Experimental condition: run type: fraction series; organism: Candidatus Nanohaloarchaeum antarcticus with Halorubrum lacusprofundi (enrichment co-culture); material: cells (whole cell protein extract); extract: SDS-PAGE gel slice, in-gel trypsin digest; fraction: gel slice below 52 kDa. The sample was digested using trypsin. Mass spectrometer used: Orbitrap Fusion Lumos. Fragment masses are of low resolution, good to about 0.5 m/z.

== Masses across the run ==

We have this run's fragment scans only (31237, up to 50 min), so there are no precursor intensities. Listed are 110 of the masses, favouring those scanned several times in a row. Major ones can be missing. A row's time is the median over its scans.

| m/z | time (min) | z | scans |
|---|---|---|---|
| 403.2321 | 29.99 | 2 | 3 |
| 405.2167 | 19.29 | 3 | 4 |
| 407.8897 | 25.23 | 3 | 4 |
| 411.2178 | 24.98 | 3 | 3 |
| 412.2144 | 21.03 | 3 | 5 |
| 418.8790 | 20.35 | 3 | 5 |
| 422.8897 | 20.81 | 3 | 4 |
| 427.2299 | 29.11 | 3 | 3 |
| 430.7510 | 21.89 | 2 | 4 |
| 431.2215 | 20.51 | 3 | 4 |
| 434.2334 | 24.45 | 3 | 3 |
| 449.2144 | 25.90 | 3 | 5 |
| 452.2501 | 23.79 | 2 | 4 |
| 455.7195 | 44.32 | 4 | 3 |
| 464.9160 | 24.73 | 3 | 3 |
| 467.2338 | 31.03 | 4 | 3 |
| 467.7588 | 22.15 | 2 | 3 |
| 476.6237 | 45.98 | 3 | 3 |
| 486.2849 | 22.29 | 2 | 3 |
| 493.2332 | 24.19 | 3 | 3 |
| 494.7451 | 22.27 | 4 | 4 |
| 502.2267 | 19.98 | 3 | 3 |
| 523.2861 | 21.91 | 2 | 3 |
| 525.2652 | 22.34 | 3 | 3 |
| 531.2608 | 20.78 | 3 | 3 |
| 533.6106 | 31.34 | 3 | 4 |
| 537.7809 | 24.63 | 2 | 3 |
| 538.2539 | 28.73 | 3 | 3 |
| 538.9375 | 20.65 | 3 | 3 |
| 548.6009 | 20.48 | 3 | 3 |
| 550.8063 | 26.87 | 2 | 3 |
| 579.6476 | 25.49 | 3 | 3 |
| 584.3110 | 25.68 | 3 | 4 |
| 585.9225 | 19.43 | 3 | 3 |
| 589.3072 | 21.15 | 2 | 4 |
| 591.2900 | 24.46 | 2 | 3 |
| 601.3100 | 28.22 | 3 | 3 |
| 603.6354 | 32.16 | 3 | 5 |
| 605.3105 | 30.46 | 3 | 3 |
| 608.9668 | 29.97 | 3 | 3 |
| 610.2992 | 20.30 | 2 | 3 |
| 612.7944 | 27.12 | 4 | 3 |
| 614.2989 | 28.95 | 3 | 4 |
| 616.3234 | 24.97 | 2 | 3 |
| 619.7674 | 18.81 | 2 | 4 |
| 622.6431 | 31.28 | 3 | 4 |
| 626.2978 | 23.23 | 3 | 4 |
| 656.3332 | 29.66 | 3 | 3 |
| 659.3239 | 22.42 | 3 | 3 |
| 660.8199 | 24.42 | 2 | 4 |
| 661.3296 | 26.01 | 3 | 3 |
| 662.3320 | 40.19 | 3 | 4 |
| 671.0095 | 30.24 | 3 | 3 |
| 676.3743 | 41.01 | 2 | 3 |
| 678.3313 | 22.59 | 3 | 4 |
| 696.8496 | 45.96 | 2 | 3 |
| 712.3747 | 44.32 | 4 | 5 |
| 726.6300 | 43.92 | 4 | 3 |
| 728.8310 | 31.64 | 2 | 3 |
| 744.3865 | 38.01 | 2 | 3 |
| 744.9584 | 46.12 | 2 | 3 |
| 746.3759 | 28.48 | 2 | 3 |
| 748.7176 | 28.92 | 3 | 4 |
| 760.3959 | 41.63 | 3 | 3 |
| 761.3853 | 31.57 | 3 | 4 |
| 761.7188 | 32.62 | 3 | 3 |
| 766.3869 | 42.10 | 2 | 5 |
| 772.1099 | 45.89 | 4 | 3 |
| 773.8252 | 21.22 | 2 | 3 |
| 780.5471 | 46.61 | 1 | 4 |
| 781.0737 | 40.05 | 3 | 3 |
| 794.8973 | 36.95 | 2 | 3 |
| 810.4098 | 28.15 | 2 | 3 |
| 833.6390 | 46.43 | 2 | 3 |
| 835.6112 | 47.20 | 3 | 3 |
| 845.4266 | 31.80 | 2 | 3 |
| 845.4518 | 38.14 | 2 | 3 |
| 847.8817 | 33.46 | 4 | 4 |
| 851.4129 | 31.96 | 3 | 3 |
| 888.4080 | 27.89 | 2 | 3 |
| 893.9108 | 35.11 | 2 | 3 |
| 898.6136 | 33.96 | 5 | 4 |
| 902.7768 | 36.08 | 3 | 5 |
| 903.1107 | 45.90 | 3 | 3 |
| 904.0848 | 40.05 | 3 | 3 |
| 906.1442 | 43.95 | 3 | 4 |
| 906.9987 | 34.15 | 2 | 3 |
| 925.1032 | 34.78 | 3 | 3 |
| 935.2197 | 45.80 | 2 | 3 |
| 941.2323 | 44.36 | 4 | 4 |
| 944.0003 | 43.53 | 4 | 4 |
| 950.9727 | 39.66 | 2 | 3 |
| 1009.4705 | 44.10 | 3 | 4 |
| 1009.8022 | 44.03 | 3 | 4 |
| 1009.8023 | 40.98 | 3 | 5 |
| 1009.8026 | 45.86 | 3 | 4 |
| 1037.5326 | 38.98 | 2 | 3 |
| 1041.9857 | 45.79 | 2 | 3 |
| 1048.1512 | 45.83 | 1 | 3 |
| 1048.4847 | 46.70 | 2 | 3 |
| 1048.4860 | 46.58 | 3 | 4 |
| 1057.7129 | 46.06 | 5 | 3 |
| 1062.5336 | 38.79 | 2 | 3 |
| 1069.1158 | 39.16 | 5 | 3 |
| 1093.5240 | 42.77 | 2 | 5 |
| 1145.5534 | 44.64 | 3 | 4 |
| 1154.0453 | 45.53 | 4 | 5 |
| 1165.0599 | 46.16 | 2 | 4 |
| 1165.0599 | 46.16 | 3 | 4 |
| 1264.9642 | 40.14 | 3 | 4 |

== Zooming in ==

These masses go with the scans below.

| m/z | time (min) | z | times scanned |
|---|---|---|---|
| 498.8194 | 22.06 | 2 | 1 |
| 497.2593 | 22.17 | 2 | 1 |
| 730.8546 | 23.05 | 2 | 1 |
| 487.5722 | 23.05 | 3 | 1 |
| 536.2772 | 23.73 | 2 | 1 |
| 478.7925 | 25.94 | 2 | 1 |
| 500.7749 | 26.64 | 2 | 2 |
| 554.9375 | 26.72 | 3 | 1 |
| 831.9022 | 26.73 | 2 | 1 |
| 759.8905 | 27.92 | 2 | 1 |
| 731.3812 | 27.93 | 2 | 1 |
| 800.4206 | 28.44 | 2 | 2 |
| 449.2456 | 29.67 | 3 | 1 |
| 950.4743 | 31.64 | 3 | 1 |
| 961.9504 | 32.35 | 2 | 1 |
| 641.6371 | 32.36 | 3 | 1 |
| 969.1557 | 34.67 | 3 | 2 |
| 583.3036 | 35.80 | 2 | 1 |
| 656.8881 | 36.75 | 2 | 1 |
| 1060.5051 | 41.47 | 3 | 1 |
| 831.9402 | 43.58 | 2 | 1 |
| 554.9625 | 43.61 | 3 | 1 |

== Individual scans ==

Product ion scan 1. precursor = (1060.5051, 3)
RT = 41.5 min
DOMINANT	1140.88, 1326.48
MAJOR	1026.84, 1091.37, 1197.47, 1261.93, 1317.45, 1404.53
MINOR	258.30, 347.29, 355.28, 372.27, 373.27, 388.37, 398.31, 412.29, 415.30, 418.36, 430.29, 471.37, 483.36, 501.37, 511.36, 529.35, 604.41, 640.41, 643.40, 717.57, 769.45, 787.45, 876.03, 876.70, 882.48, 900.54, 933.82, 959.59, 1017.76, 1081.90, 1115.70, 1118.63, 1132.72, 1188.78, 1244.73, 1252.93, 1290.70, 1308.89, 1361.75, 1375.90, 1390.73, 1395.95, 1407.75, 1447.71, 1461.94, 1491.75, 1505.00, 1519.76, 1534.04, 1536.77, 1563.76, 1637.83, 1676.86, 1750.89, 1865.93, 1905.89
Annotation: 347.29 (y3); 418.36 (y4); 604.41 (y6); 717.57 (y7); 959.59 (y9); 1115.70 (y10); 1244.73 (y11); 1407.75 (y12); 1536.77 (y13); 1637.83 (y14); 1750.89 (y15); 876.03 (y15(2+)); 1865.93 (y16); 933.82 (y16(2+)); 1026.84 (y17(2+)); 1091.37 (y18(2+)); 1140.88 (y19(2+)); 1197.47 (y20(2+)); 1261.93 (y21(2+)); 1326.48 (y22(2+)); 1375.90 (y23(2+)); 1404.53 (y24(2+)); 1461.94 (y25(2+)); 1534.04 (y27(2+)); 258.30 (b3); 373.27 (b4); 430.29 (b5); 787.45 (b8); 900.54 (b9); 1390.73 (y12-NH3); 1519.76 (y13-NH3); 1252.93 (y21-H2O(2+)); 355.28 (b4-H2O); 412.29 (b5-H2O); 511.36 (b6-H2O); 640.41 (b7-H2O); 769.45 (b8-H2O); 882.48 (b9-H2O); 501.37 (a6); 1317.45 (b23(2+) or y22-H2O(2+))
Peptide: LGSDGVEEIVEWDLTEYERNQLGEAAEK
Confidence: 99%

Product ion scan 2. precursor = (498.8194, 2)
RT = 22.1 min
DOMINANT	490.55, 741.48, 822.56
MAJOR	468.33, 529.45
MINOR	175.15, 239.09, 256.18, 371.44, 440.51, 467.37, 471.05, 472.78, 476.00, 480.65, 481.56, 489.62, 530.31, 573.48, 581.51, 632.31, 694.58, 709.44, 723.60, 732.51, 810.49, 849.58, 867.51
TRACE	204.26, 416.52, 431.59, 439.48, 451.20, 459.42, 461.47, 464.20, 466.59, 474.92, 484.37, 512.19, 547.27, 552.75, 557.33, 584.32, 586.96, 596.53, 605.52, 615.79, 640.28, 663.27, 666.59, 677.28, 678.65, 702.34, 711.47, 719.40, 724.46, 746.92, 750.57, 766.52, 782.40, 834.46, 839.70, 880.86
Annotation: 175.15 (y1); 529.45 (y4); 741.48 (y6); 371.44 (y6(2+)); 256.18 (b2); 468.33 (b4); 581.51 (b5); 694.58 (b6); 822.56 (b7); 440.51 (y7-H2O(2+)); 239.09 (b2-NH3); 451.20 (b4-NH3); 489.62 (precursor-H2O(2+)); 530.31 (y4 iso1)
Peptide: VRPDIIKR
Confidence: 98%

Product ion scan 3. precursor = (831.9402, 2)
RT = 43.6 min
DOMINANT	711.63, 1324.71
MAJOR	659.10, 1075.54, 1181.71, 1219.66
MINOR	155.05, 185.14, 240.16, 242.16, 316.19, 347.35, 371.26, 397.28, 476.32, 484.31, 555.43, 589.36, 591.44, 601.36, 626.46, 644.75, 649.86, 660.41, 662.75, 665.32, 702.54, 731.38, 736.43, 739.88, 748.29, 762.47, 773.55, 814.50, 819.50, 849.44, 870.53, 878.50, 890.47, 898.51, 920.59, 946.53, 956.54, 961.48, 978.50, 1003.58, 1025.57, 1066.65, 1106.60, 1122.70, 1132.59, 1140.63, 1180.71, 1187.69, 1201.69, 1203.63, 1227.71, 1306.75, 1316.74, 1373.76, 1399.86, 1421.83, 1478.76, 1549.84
Annotation: 347.35 (y3); 476.32 (y4); 589.36 (y5); 660.41 (y6); 731.38 (y7); 878.50 (y8); 1025.57 (y9); 1140.63 (y10); 1227.71 (y11); 1324.71 (y12); 1421.83 (y13); 711.63 (y13(2+)); 1478.76 (y14); 739.88 (y14(2+)); 1549.84 (y15); 185.14 (b2); 242.16 (b3); 1003.58 (b10); 1187.69 (b12); 1316.74 (b13); 1122.70 (y10-H2O); 1306.75 (y12-H2O); 702.54 (y13-H2O(2+))
Peptide: IAGPPSDFFAALEKLS
Confidence: 99%

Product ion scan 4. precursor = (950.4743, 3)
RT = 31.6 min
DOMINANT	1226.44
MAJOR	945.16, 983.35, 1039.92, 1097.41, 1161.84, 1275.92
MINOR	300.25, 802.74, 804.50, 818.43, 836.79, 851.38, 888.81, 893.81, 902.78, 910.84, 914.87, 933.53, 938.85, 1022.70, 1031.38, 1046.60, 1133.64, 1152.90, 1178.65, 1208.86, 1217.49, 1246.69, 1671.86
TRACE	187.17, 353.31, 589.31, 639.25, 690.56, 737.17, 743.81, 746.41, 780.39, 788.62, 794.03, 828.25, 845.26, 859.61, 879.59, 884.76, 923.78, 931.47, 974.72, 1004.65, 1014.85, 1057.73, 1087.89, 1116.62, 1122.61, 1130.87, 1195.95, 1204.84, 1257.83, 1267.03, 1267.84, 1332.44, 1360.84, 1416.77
Annotation: 589.31 (y4); 690.56 (y5); 804.50 (y6); 933.53 (y7); 1046.60 (y8); 1133.64 (y9); 1246.69 (y10); 1416.77 (y12); 1671.86 (y15); 836.79 (y15(2+)); 914.87 (y16(2+)); 983.35 (y17(2+)); 1039.92 (y18(2+)); 1097.41 (y19(2+)); 1161.84 (y20(2+)); 1226.44 (y21(2+)); 1275.92 (y22(2+)); 1332.44 (y23(2+)); 1360.84 (y24(2+)); 187.17 (b2); 300.25 (b3); 1022.70 (b9); 1178.65 (b10); 802.74 (b15(2+)); 902.78 (b17(2+)); 1116.62 (y9-NH3); 1152.90 (y20-H2O(2+)); 1004.65 (b9-H2O); 1217.49 (y21-H2O(2+) or y21-NH3(2+))
Peptide: EGLVEEDLHRPGTGLLSLENTHNYR
Confidence: 99%

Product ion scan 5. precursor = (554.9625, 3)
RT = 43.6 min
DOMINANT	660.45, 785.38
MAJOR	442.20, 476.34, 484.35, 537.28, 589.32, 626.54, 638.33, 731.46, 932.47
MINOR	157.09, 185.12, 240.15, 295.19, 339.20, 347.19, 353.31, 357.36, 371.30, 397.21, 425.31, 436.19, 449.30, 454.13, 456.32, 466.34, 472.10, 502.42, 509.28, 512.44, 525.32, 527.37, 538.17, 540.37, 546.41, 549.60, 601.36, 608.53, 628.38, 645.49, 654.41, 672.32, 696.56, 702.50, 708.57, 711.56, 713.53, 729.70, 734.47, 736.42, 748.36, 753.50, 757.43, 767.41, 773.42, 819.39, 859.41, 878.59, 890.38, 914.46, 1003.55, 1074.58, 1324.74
The same neutral mass as scan 3, at another charge and at about the same time. Shared peaks include scan 3's y3, y4, y5, y6, y7, y8, y12 and y13(2+).
Annotation: 347.19 (y3); 476.34 (y4); 589.32 (y5); 295.19 (y5(2+)); 660.45 (y6); 731.46 (y7); 878.59 (y8); 1324.74 (y12); 711.56 (y13(2+)); 185.12 (b2); 339.20 (b4); 436.19 (b5); 638.33 (b7); 785.38 (b8); 932.47 (b9); 1003.55 (b10); 502.42 (b10(2+)); 1074.58 (b11); 537.28 (b11(2+)); 702.50 (y13-H2O(2+)); 767.41 (b8-H2O); 914.46 (b9-H2O); 157.09 (a2)
Peptide: IAGPPSDFFAALEKLS
Confidence: 99%

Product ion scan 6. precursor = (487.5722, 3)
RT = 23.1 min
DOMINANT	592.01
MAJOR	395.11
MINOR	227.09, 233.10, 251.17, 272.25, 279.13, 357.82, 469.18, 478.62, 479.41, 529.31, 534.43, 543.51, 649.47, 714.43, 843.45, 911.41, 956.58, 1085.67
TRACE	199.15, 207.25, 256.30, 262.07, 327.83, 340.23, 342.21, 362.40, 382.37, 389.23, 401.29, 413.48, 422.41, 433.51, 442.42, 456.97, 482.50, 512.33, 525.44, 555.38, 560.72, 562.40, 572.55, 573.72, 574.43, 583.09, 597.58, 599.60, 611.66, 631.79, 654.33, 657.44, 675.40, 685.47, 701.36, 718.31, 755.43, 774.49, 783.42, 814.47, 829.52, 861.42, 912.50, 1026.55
Annotation: 272.25 (y2); 401.29 (y3); 529.31 (y4); 657.44 (y5); 714.43 (y6); 357.82 (y6(2+)); 843.45 (y7); 422.41 (y7(2+)); 956.58 (y8); 478.62 (y8(2+)); 1085.67 (y9); 543.51 (y9(2+)); 592.01 (y10(2+)); 395.11 (y10(3+)); 649.47 (y11(2+)); 279.13 (b2); 534.43 (y9-H2O(2+)); 251.17 (a2)
Peptide: YDPEIEGKQEPR
Confidence: 99%

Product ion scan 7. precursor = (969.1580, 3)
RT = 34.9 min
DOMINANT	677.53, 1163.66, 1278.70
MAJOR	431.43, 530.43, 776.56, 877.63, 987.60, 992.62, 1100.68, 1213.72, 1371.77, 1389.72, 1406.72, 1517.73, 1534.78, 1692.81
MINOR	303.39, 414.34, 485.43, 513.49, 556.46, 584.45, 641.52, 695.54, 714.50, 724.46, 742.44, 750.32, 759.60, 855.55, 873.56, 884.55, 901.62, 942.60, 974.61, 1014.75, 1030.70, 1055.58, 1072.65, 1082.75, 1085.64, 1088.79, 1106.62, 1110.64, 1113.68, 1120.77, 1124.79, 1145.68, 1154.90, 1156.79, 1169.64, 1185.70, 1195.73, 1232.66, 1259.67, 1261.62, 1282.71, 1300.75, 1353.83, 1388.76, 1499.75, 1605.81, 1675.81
Annotation: 303.39 (y2); 431.43 (y3); 530.43 (y4); 677.53 (y5); 776.56 (y6); 877.63 (y7); 992.62 (y8); 1106.62 (y9); 1163.66 (y10); 1278.70 (y11); 1406.72 (y12); 1534.78 (y13); 1605.81 (y14); 1692.81 (y15); 485.43 (b5); 584.45 (b6); 641.52 (b7); 742.44 (b8); 873.56 (b9); 987.60 (b10); 1100.68 (b11); 1213.72 (b12); 1300.75 (b13); 1371.77 (b14); 1499.75 (b15); 414.34 (y3-NH3); 974.61 (y8-H2O); 1145.68 (y10-H2O); 1261.62 (y11-NH3); 1388.76 (y12-H2O); 1389.72 (y12-NH3); 1675.81 (y15-NH3); 1259.67 (y23-H2O(2+)); 724.46 (b8-H2O); 855.55 (b9-H2O); 1195.73 (b12-H2O); 556.46 (a6); 714.50 (a8); 1072.65 (a11); 1082.75 (y19(2+) or b11-H2O); 1353.83 (y25(2+) or b14-H2O)
Peptide: AKGLDVGTMNILSAQQDGNDTVFVQQR
Confidence: 99%

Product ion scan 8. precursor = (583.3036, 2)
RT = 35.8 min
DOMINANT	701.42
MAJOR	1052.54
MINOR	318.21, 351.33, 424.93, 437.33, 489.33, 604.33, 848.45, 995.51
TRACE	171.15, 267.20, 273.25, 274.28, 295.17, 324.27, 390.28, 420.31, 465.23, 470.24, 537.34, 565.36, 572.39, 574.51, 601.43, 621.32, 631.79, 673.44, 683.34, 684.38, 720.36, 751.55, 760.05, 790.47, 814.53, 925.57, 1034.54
Annotation: 390.28 (y4); 489.33 (y5); 604.33 (y6); 701.42 (y7); 351.33 (y7(2+)); 848.45 (y8); 424.93 (y8(2+)); 995.51 (y9); 1052.54 (y10); 171.15 (b2); 318.21 (b3); 684.38 (y7-NH3); 437.33 (a4)
Peptide: IGFFPDVGASR
Confidence: 99%

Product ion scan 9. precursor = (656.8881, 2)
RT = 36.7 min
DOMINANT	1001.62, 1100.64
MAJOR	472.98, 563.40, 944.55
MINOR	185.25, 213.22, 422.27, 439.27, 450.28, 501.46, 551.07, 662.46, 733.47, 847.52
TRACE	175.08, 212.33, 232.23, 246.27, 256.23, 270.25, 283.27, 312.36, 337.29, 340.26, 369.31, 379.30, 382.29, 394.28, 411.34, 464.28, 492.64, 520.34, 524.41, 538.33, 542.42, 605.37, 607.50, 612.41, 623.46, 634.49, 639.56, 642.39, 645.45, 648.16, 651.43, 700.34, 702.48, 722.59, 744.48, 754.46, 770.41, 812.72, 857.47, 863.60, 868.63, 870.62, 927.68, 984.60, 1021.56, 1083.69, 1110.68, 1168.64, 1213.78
Annotation: 232.23 (y2); 379.30 (y3); 450.28 (y4); 563.40 (y5); 662.46 (y6); 733.47 (y7); 847.52 (y8); 944.55 (y9); 472.98 (y9(2+)); 1001.62 (y10); 501.46 (y10(2+)); 1100.64 (y11); 551.07 (y11(2+)); 1213.78 (y12); 213.22 (b2); 312.36 (b3); 369.31 (b4); 651.43 (b7); 863.60 (b9); 984.60 (y10-NH3); 1083.69 (y11-NH3); 185.25 (a2); 623.46 (a7)
Peptide: VIVGPNAVLAFGR
Confidence: 99%

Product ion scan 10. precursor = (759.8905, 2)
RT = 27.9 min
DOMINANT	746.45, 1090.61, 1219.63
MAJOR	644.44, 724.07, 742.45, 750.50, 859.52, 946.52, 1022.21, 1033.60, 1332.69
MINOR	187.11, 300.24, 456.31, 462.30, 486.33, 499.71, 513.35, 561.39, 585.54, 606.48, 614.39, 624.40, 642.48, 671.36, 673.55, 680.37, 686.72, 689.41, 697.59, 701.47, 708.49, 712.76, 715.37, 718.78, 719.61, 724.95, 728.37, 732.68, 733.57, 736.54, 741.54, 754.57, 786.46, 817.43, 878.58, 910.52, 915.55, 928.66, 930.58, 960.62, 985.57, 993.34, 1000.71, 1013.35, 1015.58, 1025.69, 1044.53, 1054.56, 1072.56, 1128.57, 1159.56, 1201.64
Annotation: 462.30 (y3); 561.39 (y4); 689.41 (y5); 746.45 (y6); 859.52 (y7); 946.52 (y8); 1033.60 (y9); 1090.61 (y10); 1219.63 (y11); 1332.69 (y12); 187.11 (b2); 300.24 (b3); 486.33 (b5); 671.36 (y5-H2O); 1015.58 (y9-H2O); 1072.56 (y10-H2O); 1201.64 (y11-H2O); 930.58 (a10)
Peptide: SVIEGSSIGQVE(+57.02)TR
Confidence: 70%

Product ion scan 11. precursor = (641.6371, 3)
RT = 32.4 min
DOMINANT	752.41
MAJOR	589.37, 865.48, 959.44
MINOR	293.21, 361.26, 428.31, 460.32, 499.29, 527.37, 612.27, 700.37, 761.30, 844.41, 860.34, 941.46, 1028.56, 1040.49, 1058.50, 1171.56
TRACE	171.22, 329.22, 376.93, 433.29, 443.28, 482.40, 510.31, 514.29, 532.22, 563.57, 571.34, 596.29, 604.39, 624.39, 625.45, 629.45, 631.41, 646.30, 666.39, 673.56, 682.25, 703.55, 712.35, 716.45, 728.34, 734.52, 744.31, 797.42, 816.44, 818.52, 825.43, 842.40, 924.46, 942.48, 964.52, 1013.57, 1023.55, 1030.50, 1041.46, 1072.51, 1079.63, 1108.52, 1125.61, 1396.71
Annotation: 361.26 (y3); 460.32 (y4); 589.37 (y5); 752.41 (y6); 865.48 (y7); 433.29 (y7(2+)); 964.52 (y8); 1079.63 (y9); 1396.71 (y12); 428.31 (b4); 527.37 (b5); 844.41 (b8); 959.44 (b9); 1058.50 (b10); 1171.56 (b11); 443.28 (y4-NH3); 571.34 (y5-H2O); 510.31 (b5-NH3); 624.39 (b6-H2O); 712.35 (b7-NH3); 941.46 (b9-H2O); 1040.49 (b10-H2O); 171.22 (a2); 499.29 (a5); 942.48 (b9-H2O iso1)
Peptide: VVDNVDSDDVIYEVGER
Confidence: 99%

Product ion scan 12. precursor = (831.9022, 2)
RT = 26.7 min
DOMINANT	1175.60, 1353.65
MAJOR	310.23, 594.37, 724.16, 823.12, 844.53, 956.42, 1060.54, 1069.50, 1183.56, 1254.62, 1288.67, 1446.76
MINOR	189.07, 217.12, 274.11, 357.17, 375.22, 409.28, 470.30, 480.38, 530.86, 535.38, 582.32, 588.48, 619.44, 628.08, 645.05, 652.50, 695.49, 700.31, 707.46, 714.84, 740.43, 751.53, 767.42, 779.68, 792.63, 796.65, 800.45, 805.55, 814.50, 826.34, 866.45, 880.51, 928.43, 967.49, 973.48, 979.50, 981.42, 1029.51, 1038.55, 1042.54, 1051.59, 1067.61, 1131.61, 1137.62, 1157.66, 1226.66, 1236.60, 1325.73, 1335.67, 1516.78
Annotation: 310.23 (y2); 409.28 (y3); 480.38 (y4); 594.37 (y5); 707.46 (y6); 844.53 (y7); 973.48 (y8); 1060.54 (y9); 530.86 (y9(2+)); 1175.60 (y10); 588.48 (y10(2+)); 1288.67 (y11); 645.05 (y11(2+)); 695.49 (y12(2+)); 1446.76 (y13); 724.16 (y13(2+)); 217.12 (b2); 274.11 (b3); 375.22 (b4); 956.42 (b9); 1069.50 (b10); 535.38 (b10(2+)); 1183.56 (b11); 1254.62 (b12); 1353.65 (b13); 1516.78 (b14); 1042.54 (y9-H2O); 357.17 (b4-H2O); 470.30 (b5-H2O); 1051.59 (b10-H2O); 1236.60 (b12-H2O); 1335.67 (b13-H2O); 189.07 (a2); 928.43 (a9); 823.12 (precursor-H2O(2+))
Peptide: SEGTLDSEHINAVYK
Confidence: 99%

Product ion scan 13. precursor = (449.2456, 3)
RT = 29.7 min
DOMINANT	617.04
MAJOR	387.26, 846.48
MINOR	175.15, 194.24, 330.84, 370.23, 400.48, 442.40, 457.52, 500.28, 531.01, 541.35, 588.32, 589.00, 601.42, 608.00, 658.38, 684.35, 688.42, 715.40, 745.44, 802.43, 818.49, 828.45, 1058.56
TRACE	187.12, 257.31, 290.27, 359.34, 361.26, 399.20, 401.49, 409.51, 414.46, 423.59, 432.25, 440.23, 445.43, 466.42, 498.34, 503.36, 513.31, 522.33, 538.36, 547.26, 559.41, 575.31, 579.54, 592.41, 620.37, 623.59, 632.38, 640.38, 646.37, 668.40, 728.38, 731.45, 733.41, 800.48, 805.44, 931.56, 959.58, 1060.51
Annotation: 175.15 (y1); 290.27 (y2); 387.26 (y3); 500.28 (y4); 601.42 (y5); 658.38 (y6); 805.44 (y7); 531.01 (y9(2+)); 588.32 (y10(2+)); 617.04 (y11(2+)); 442.40 (b4); 541.35 (b5); 688.42 (b6); 745.44 (b7); 846.48 (b8); 959.58 (b9); 370.23 (y3-NH3); 640.38 (y6-H2O); 608.00 (y11-H2O(2+)); 728.38 (b7-NH3); 828.45 (b8-H2O); 818.49 (a8)
Peptide: LGDRVFGTLPDR
Confidence: 99%

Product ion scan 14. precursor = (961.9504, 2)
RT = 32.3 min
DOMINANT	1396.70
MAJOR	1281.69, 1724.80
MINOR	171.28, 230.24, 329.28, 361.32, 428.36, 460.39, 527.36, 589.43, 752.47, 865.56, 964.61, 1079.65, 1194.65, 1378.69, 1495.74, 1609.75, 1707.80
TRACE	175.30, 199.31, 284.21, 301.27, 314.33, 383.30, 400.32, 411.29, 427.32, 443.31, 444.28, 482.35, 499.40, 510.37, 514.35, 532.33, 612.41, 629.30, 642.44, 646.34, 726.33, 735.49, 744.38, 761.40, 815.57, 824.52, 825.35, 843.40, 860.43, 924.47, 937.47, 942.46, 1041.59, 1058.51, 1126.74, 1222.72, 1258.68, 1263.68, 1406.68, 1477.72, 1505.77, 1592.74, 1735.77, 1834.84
Same neutral mass as scan 11, in a different charge state and at about the same time. Recurring here: that scan's y3, y4, y5, y6, y7, y8, y9 and y12.
Annotation: 175.30 (y1); 361.32 (y3); 460.39 (y4); 589.43 (y5); 752.47 (y6); 865.56 (y7); 964.61 (y8); 1079.65 (y9); 1194.65 (y10); 1281.69 (y11); 1396.70 (y12); 1495.74 (y13); 1609.75 (y14); 1724.80 (y15); 199.31 (b2); 314.33 (b3); 428.36 (b4); 527.36 (b5); 642.44 (b6); 1263.68 (y11-H2O); 1378.69 (y12-H2O); 1477.72 (y13-H2O); 1592.74 (y14-NH3); 1707.80 (y15-NH3); 411.29 (b4-NH3); 510.37 (b5-NH3); 942.46 (b9-NH3); 1041.59 (b10-NH3); 171.28 (a2); 400.32 (a4); 499.40 (a5)
Peptide: VVDNVDSDDVIYEVGER
Confidence: 99%

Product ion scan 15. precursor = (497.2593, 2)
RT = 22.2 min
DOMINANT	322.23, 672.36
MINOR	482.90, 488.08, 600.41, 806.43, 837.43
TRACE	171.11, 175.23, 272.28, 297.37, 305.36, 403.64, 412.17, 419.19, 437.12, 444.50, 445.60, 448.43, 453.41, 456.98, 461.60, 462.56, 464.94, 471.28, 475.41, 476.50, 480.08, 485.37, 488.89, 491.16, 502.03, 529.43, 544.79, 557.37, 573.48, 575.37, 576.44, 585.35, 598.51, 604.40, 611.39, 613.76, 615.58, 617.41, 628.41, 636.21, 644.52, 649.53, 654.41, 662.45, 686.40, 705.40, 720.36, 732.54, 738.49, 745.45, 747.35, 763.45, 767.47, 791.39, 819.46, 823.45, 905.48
Annotation: 175.23 (y1); 322.23 (y2); 437.12 (y3); 823.45 (y6); 171.11 (b2); 272.28 (b3); 557.37 (b5); 672.36 (b6); 819.46 (b7); 419.19 (y3-H2O); 576.44 (y4-NH3); 705.40 (y5-NH3); 806.43 (y6-NH3); 654.41 (b6-H2O)
Peptide: AVTERDFR
Confidence: 95%

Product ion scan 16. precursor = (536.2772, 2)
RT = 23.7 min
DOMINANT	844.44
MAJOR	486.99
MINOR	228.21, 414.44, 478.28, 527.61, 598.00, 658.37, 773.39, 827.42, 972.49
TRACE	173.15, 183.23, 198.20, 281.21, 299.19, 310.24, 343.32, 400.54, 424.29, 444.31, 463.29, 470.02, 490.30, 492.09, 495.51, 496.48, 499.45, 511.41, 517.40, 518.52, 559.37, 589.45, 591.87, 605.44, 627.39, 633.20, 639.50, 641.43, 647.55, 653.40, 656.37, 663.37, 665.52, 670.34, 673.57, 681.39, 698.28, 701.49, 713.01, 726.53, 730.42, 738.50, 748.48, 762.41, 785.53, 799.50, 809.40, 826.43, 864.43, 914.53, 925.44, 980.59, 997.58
Annotation: 310.24 (y2); 424.29 (y3); 511.41 (y4); 658.37 (y5); 773.39 (y6); 844.44 (y7); 972.49 (y8); 486.99 (y8(2+)); 228.21 (b2); 299.19 (b3); 762.41 (b7); 925.44 (b8); 826.43 (y7-H2O); 827.42 (y7-NH3)
Peptide: VKADFSNYK
Confidence: 99%

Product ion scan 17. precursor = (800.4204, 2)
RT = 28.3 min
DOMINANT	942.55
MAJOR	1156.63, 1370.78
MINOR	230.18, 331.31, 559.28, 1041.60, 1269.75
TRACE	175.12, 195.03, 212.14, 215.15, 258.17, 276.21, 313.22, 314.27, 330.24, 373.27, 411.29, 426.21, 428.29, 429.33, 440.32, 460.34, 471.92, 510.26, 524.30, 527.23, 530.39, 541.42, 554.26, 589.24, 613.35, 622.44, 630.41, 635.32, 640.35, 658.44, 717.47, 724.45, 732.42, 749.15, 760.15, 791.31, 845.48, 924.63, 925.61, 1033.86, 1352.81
Annotation: 175.12 (y1); 276.21 (y2); 460.34 (y4); 717.47 (y6); 845.48 (y7); 942.55 (y8); 471.92 (y8(2+)); 1041.60 (y9); 1156.63 (y10); 1269.75 (y11); 1370.78 (y12); 230.18 (b2); 331.31 (b3); 559.28 (b5); 658.44 (b6); 925.61 (y8-NH3); 313.22 (b3-H2O); 426.21 (b4-H2O); 541.42 (b5-H2O); 640.35 (b6-H2O)
Peptide: TQTLDVPQQEAITR
Confidence: 99%

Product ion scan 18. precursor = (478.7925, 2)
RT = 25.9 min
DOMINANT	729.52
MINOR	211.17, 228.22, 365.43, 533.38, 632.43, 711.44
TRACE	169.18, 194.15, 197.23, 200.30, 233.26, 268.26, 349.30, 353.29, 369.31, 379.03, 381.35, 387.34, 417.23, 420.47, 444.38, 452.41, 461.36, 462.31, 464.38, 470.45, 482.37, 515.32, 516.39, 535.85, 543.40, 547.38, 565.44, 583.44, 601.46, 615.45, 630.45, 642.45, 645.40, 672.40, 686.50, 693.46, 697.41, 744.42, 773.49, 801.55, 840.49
Annotation: 349.30 (y3); 462.31 (y4); 533.38 (y5); 632.43 (y6); 729.52 (y7); 365.43 (y7(2+)); 228.22 (b2); 516.39 (y5-NH3); 711.44 (y7-H2O); 840.49 (y8-NH3); 211.17 (b2-NH3)
Peptide: VQPVALTTK
Confidence: 99%

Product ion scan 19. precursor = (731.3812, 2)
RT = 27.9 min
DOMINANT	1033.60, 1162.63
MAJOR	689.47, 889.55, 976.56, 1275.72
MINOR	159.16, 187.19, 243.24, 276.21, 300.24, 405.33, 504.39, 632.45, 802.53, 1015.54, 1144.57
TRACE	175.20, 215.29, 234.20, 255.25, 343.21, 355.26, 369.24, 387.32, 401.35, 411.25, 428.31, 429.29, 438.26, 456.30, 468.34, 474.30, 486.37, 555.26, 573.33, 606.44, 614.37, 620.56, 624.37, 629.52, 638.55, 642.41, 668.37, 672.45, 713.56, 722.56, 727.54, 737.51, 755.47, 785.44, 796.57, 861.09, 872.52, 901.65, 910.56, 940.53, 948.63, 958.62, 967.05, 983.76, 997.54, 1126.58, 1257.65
Annotation: 175.20 (y1); 276.21 (y2); 405.33 (y3); 504.39 (y4); 632.45 (y5); 689.47 (y6); 802.53 (y7); 889.55 (y8); 976.56 (y9); 1033.60 (y10); 1162.63 (y11); 1275.72 (y12); 638.55 (y12(2+)); 187.19 (b2); 300.24 (b3); 429.29 (b4); 573.33 (b6); 387.32 (y3-H2O); 672.45 (y6-NH3); 1015.54 (y10-H2O); 1144.57 (y11-H2O); 1257.65 (y12-H2O); 411.25 (b4-H2O); 468.34 (b5-H2O); 555.26 (b6-H2O); 642.41 (b7-H2O); 755.47 (b8-H2O); 940.53 (b10-H2O); 159.16 (a2); 401.35 (a4); 722.56 (precursor-H2O(2+))
Peptide: SVIEGSSIGQVETR
Confidence: 99%

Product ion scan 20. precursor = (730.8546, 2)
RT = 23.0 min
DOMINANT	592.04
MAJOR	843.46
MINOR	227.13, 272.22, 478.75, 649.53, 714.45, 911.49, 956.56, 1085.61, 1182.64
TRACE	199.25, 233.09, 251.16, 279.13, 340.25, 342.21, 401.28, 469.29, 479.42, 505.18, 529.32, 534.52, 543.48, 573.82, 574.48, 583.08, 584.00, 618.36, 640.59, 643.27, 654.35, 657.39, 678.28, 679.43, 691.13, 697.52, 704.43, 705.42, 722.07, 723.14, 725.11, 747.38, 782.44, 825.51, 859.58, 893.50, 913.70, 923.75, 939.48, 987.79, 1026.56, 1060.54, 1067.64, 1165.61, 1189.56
The same neutral mass as scan 6, in a different charge state and at about the same time. Shared peaks include scan 6's y6, y7, y8, y8(2+), y9, y9(2+), y10(2+) and y11(2+).
Annotation: 272.22 (y2); 401.28 (y3); 529.32 (y4); 657.39 (y5); 714.45 (y6); 843.46 (y7); 956.56 (y8); 478.75 (y8(2+)); 1085.61 (y9); 543.48 (y9(2+)); 1182.64 (y10); 592.04 (y10(2+)); 649.53 (y11(2+)); 279.13 (b2); 505.18 (b4); 618.36 (b5); 747.38 (b6); 1060.54 (b9); 1189.56 (b10); 722.07 (precursor-H2O(2+))
Peptide: YDPEIEGKQEPR
Confidence: 99%

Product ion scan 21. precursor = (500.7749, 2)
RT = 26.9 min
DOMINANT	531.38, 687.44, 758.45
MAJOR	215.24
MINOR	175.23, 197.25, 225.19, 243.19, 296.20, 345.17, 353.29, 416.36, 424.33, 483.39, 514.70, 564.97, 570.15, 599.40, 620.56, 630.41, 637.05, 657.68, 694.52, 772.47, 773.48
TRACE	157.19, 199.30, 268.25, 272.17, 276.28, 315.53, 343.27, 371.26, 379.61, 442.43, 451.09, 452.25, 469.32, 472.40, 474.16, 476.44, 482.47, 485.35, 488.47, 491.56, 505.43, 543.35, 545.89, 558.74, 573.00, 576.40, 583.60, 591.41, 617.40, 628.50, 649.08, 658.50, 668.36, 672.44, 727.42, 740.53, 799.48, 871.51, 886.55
Annotation: 175.23 (y1); 345.17 (y3); 416.36 (y4); 531.38 (y5); 630.41 (y6); 687.44 (y7); 758.45 (y8); 871.51 (y9); 243.19 (b2); 371.26 (b4); 727.42 (b8); 157.19 (y1-H2O); 740.53 (y8-H2O); 225.19 (b2-H2O); 296.20 (b3-H2O); 353.29 (b4-H2O); 215.24 (a2); 343.27 (a4)
Peptide: ELAGVDAAVR
Confidence: 99%

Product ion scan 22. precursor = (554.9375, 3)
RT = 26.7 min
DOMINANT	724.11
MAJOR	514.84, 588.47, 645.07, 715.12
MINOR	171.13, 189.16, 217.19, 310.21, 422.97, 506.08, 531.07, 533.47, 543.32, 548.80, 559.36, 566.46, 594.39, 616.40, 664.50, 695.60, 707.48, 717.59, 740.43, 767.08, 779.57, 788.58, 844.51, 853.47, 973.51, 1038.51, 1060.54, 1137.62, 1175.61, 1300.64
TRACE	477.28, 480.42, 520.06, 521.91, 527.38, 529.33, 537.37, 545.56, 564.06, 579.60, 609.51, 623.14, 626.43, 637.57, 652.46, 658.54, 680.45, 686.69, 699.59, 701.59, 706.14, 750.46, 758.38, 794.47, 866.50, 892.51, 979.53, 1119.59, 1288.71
Same neutral mass as scan 12, in a different charge state and at about the same time. The peaks in common include that scan's y9, y9(2+), y10, y10(2+), y11, y11(2+), y12(2+) and y13(2+).
Annotation: 310.21 (y2); 480.42 (y4); 594.39 (y5); 707.48 (y6); 844.51 (y7); 422.97 (y7(2+)); 973.51 (y8); 1060.54 (y9); 531.07 (y9(2+)); 1175.61 (y10); 588.47 (y10(2+)); 1288.71 (y11); 645.07 (y11(2+)); 695.60 (y12(2+)); 724.11 (y13(2+)); 788.58 (y14(2+)); 217.19 (b2); 715.12 (y13-H2O(2+)); 779.57 (y14-H2O(2+)); 189.16 (a2)
Peptide: SEGTLDSEHINAVYK
Confidence: 99%

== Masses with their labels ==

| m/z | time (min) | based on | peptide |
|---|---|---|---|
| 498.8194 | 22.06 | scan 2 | VRPDIIKR |
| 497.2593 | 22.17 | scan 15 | AVTERDFR |
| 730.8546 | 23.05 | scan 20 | YDPEIEGKQEPR |
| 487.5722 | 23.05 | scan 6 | YDPEIEGKQEPR |
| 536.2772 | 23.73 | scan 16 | VKADFSNYK |
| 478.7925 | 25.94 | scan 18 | VQPVALTTK |
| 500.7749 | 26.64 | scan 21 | ELAGVDAAVR |
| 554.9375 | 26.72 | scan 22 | SEGTLDSEHINAVYK |
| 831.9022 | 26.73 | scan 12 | SEGTLDSEHINAVYK |
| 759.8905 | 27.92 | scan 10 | SVIEGSSIGQVE(+57.02)TR (uncertain) |
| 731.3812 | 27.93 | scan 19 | SVIEGSSIGQVETR |
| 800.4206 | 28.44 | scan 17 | TQTLDVPQQEAITR |
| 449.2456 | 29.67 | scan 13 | LGDRVFGTLPDR |
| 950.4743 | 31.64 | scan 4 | EGLVEEDLHRPGTGLLSLENTHNYR |
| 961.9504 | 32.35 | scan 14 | VVDNVDSDDVIYEVGER |
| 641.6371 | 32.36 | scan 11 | VVDNVDSDDVIYEVGER |
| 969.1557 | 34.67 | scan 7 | AKGLDVGTMNILSAQQDGNDTVFVQQR |
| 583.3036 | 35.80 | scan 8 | IGFFPDVGASR |
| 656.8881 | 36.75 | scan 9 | VIVGPNAVLAFGR |
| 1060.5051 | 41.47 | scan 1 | LGSDGVEEIVEWDLTEYERNQLGEAAEK |
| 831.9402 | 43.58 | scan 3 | IAGPPSDFFAALEKLS |
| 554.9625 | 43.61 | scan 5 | IAGPPSDFFAALEKLS |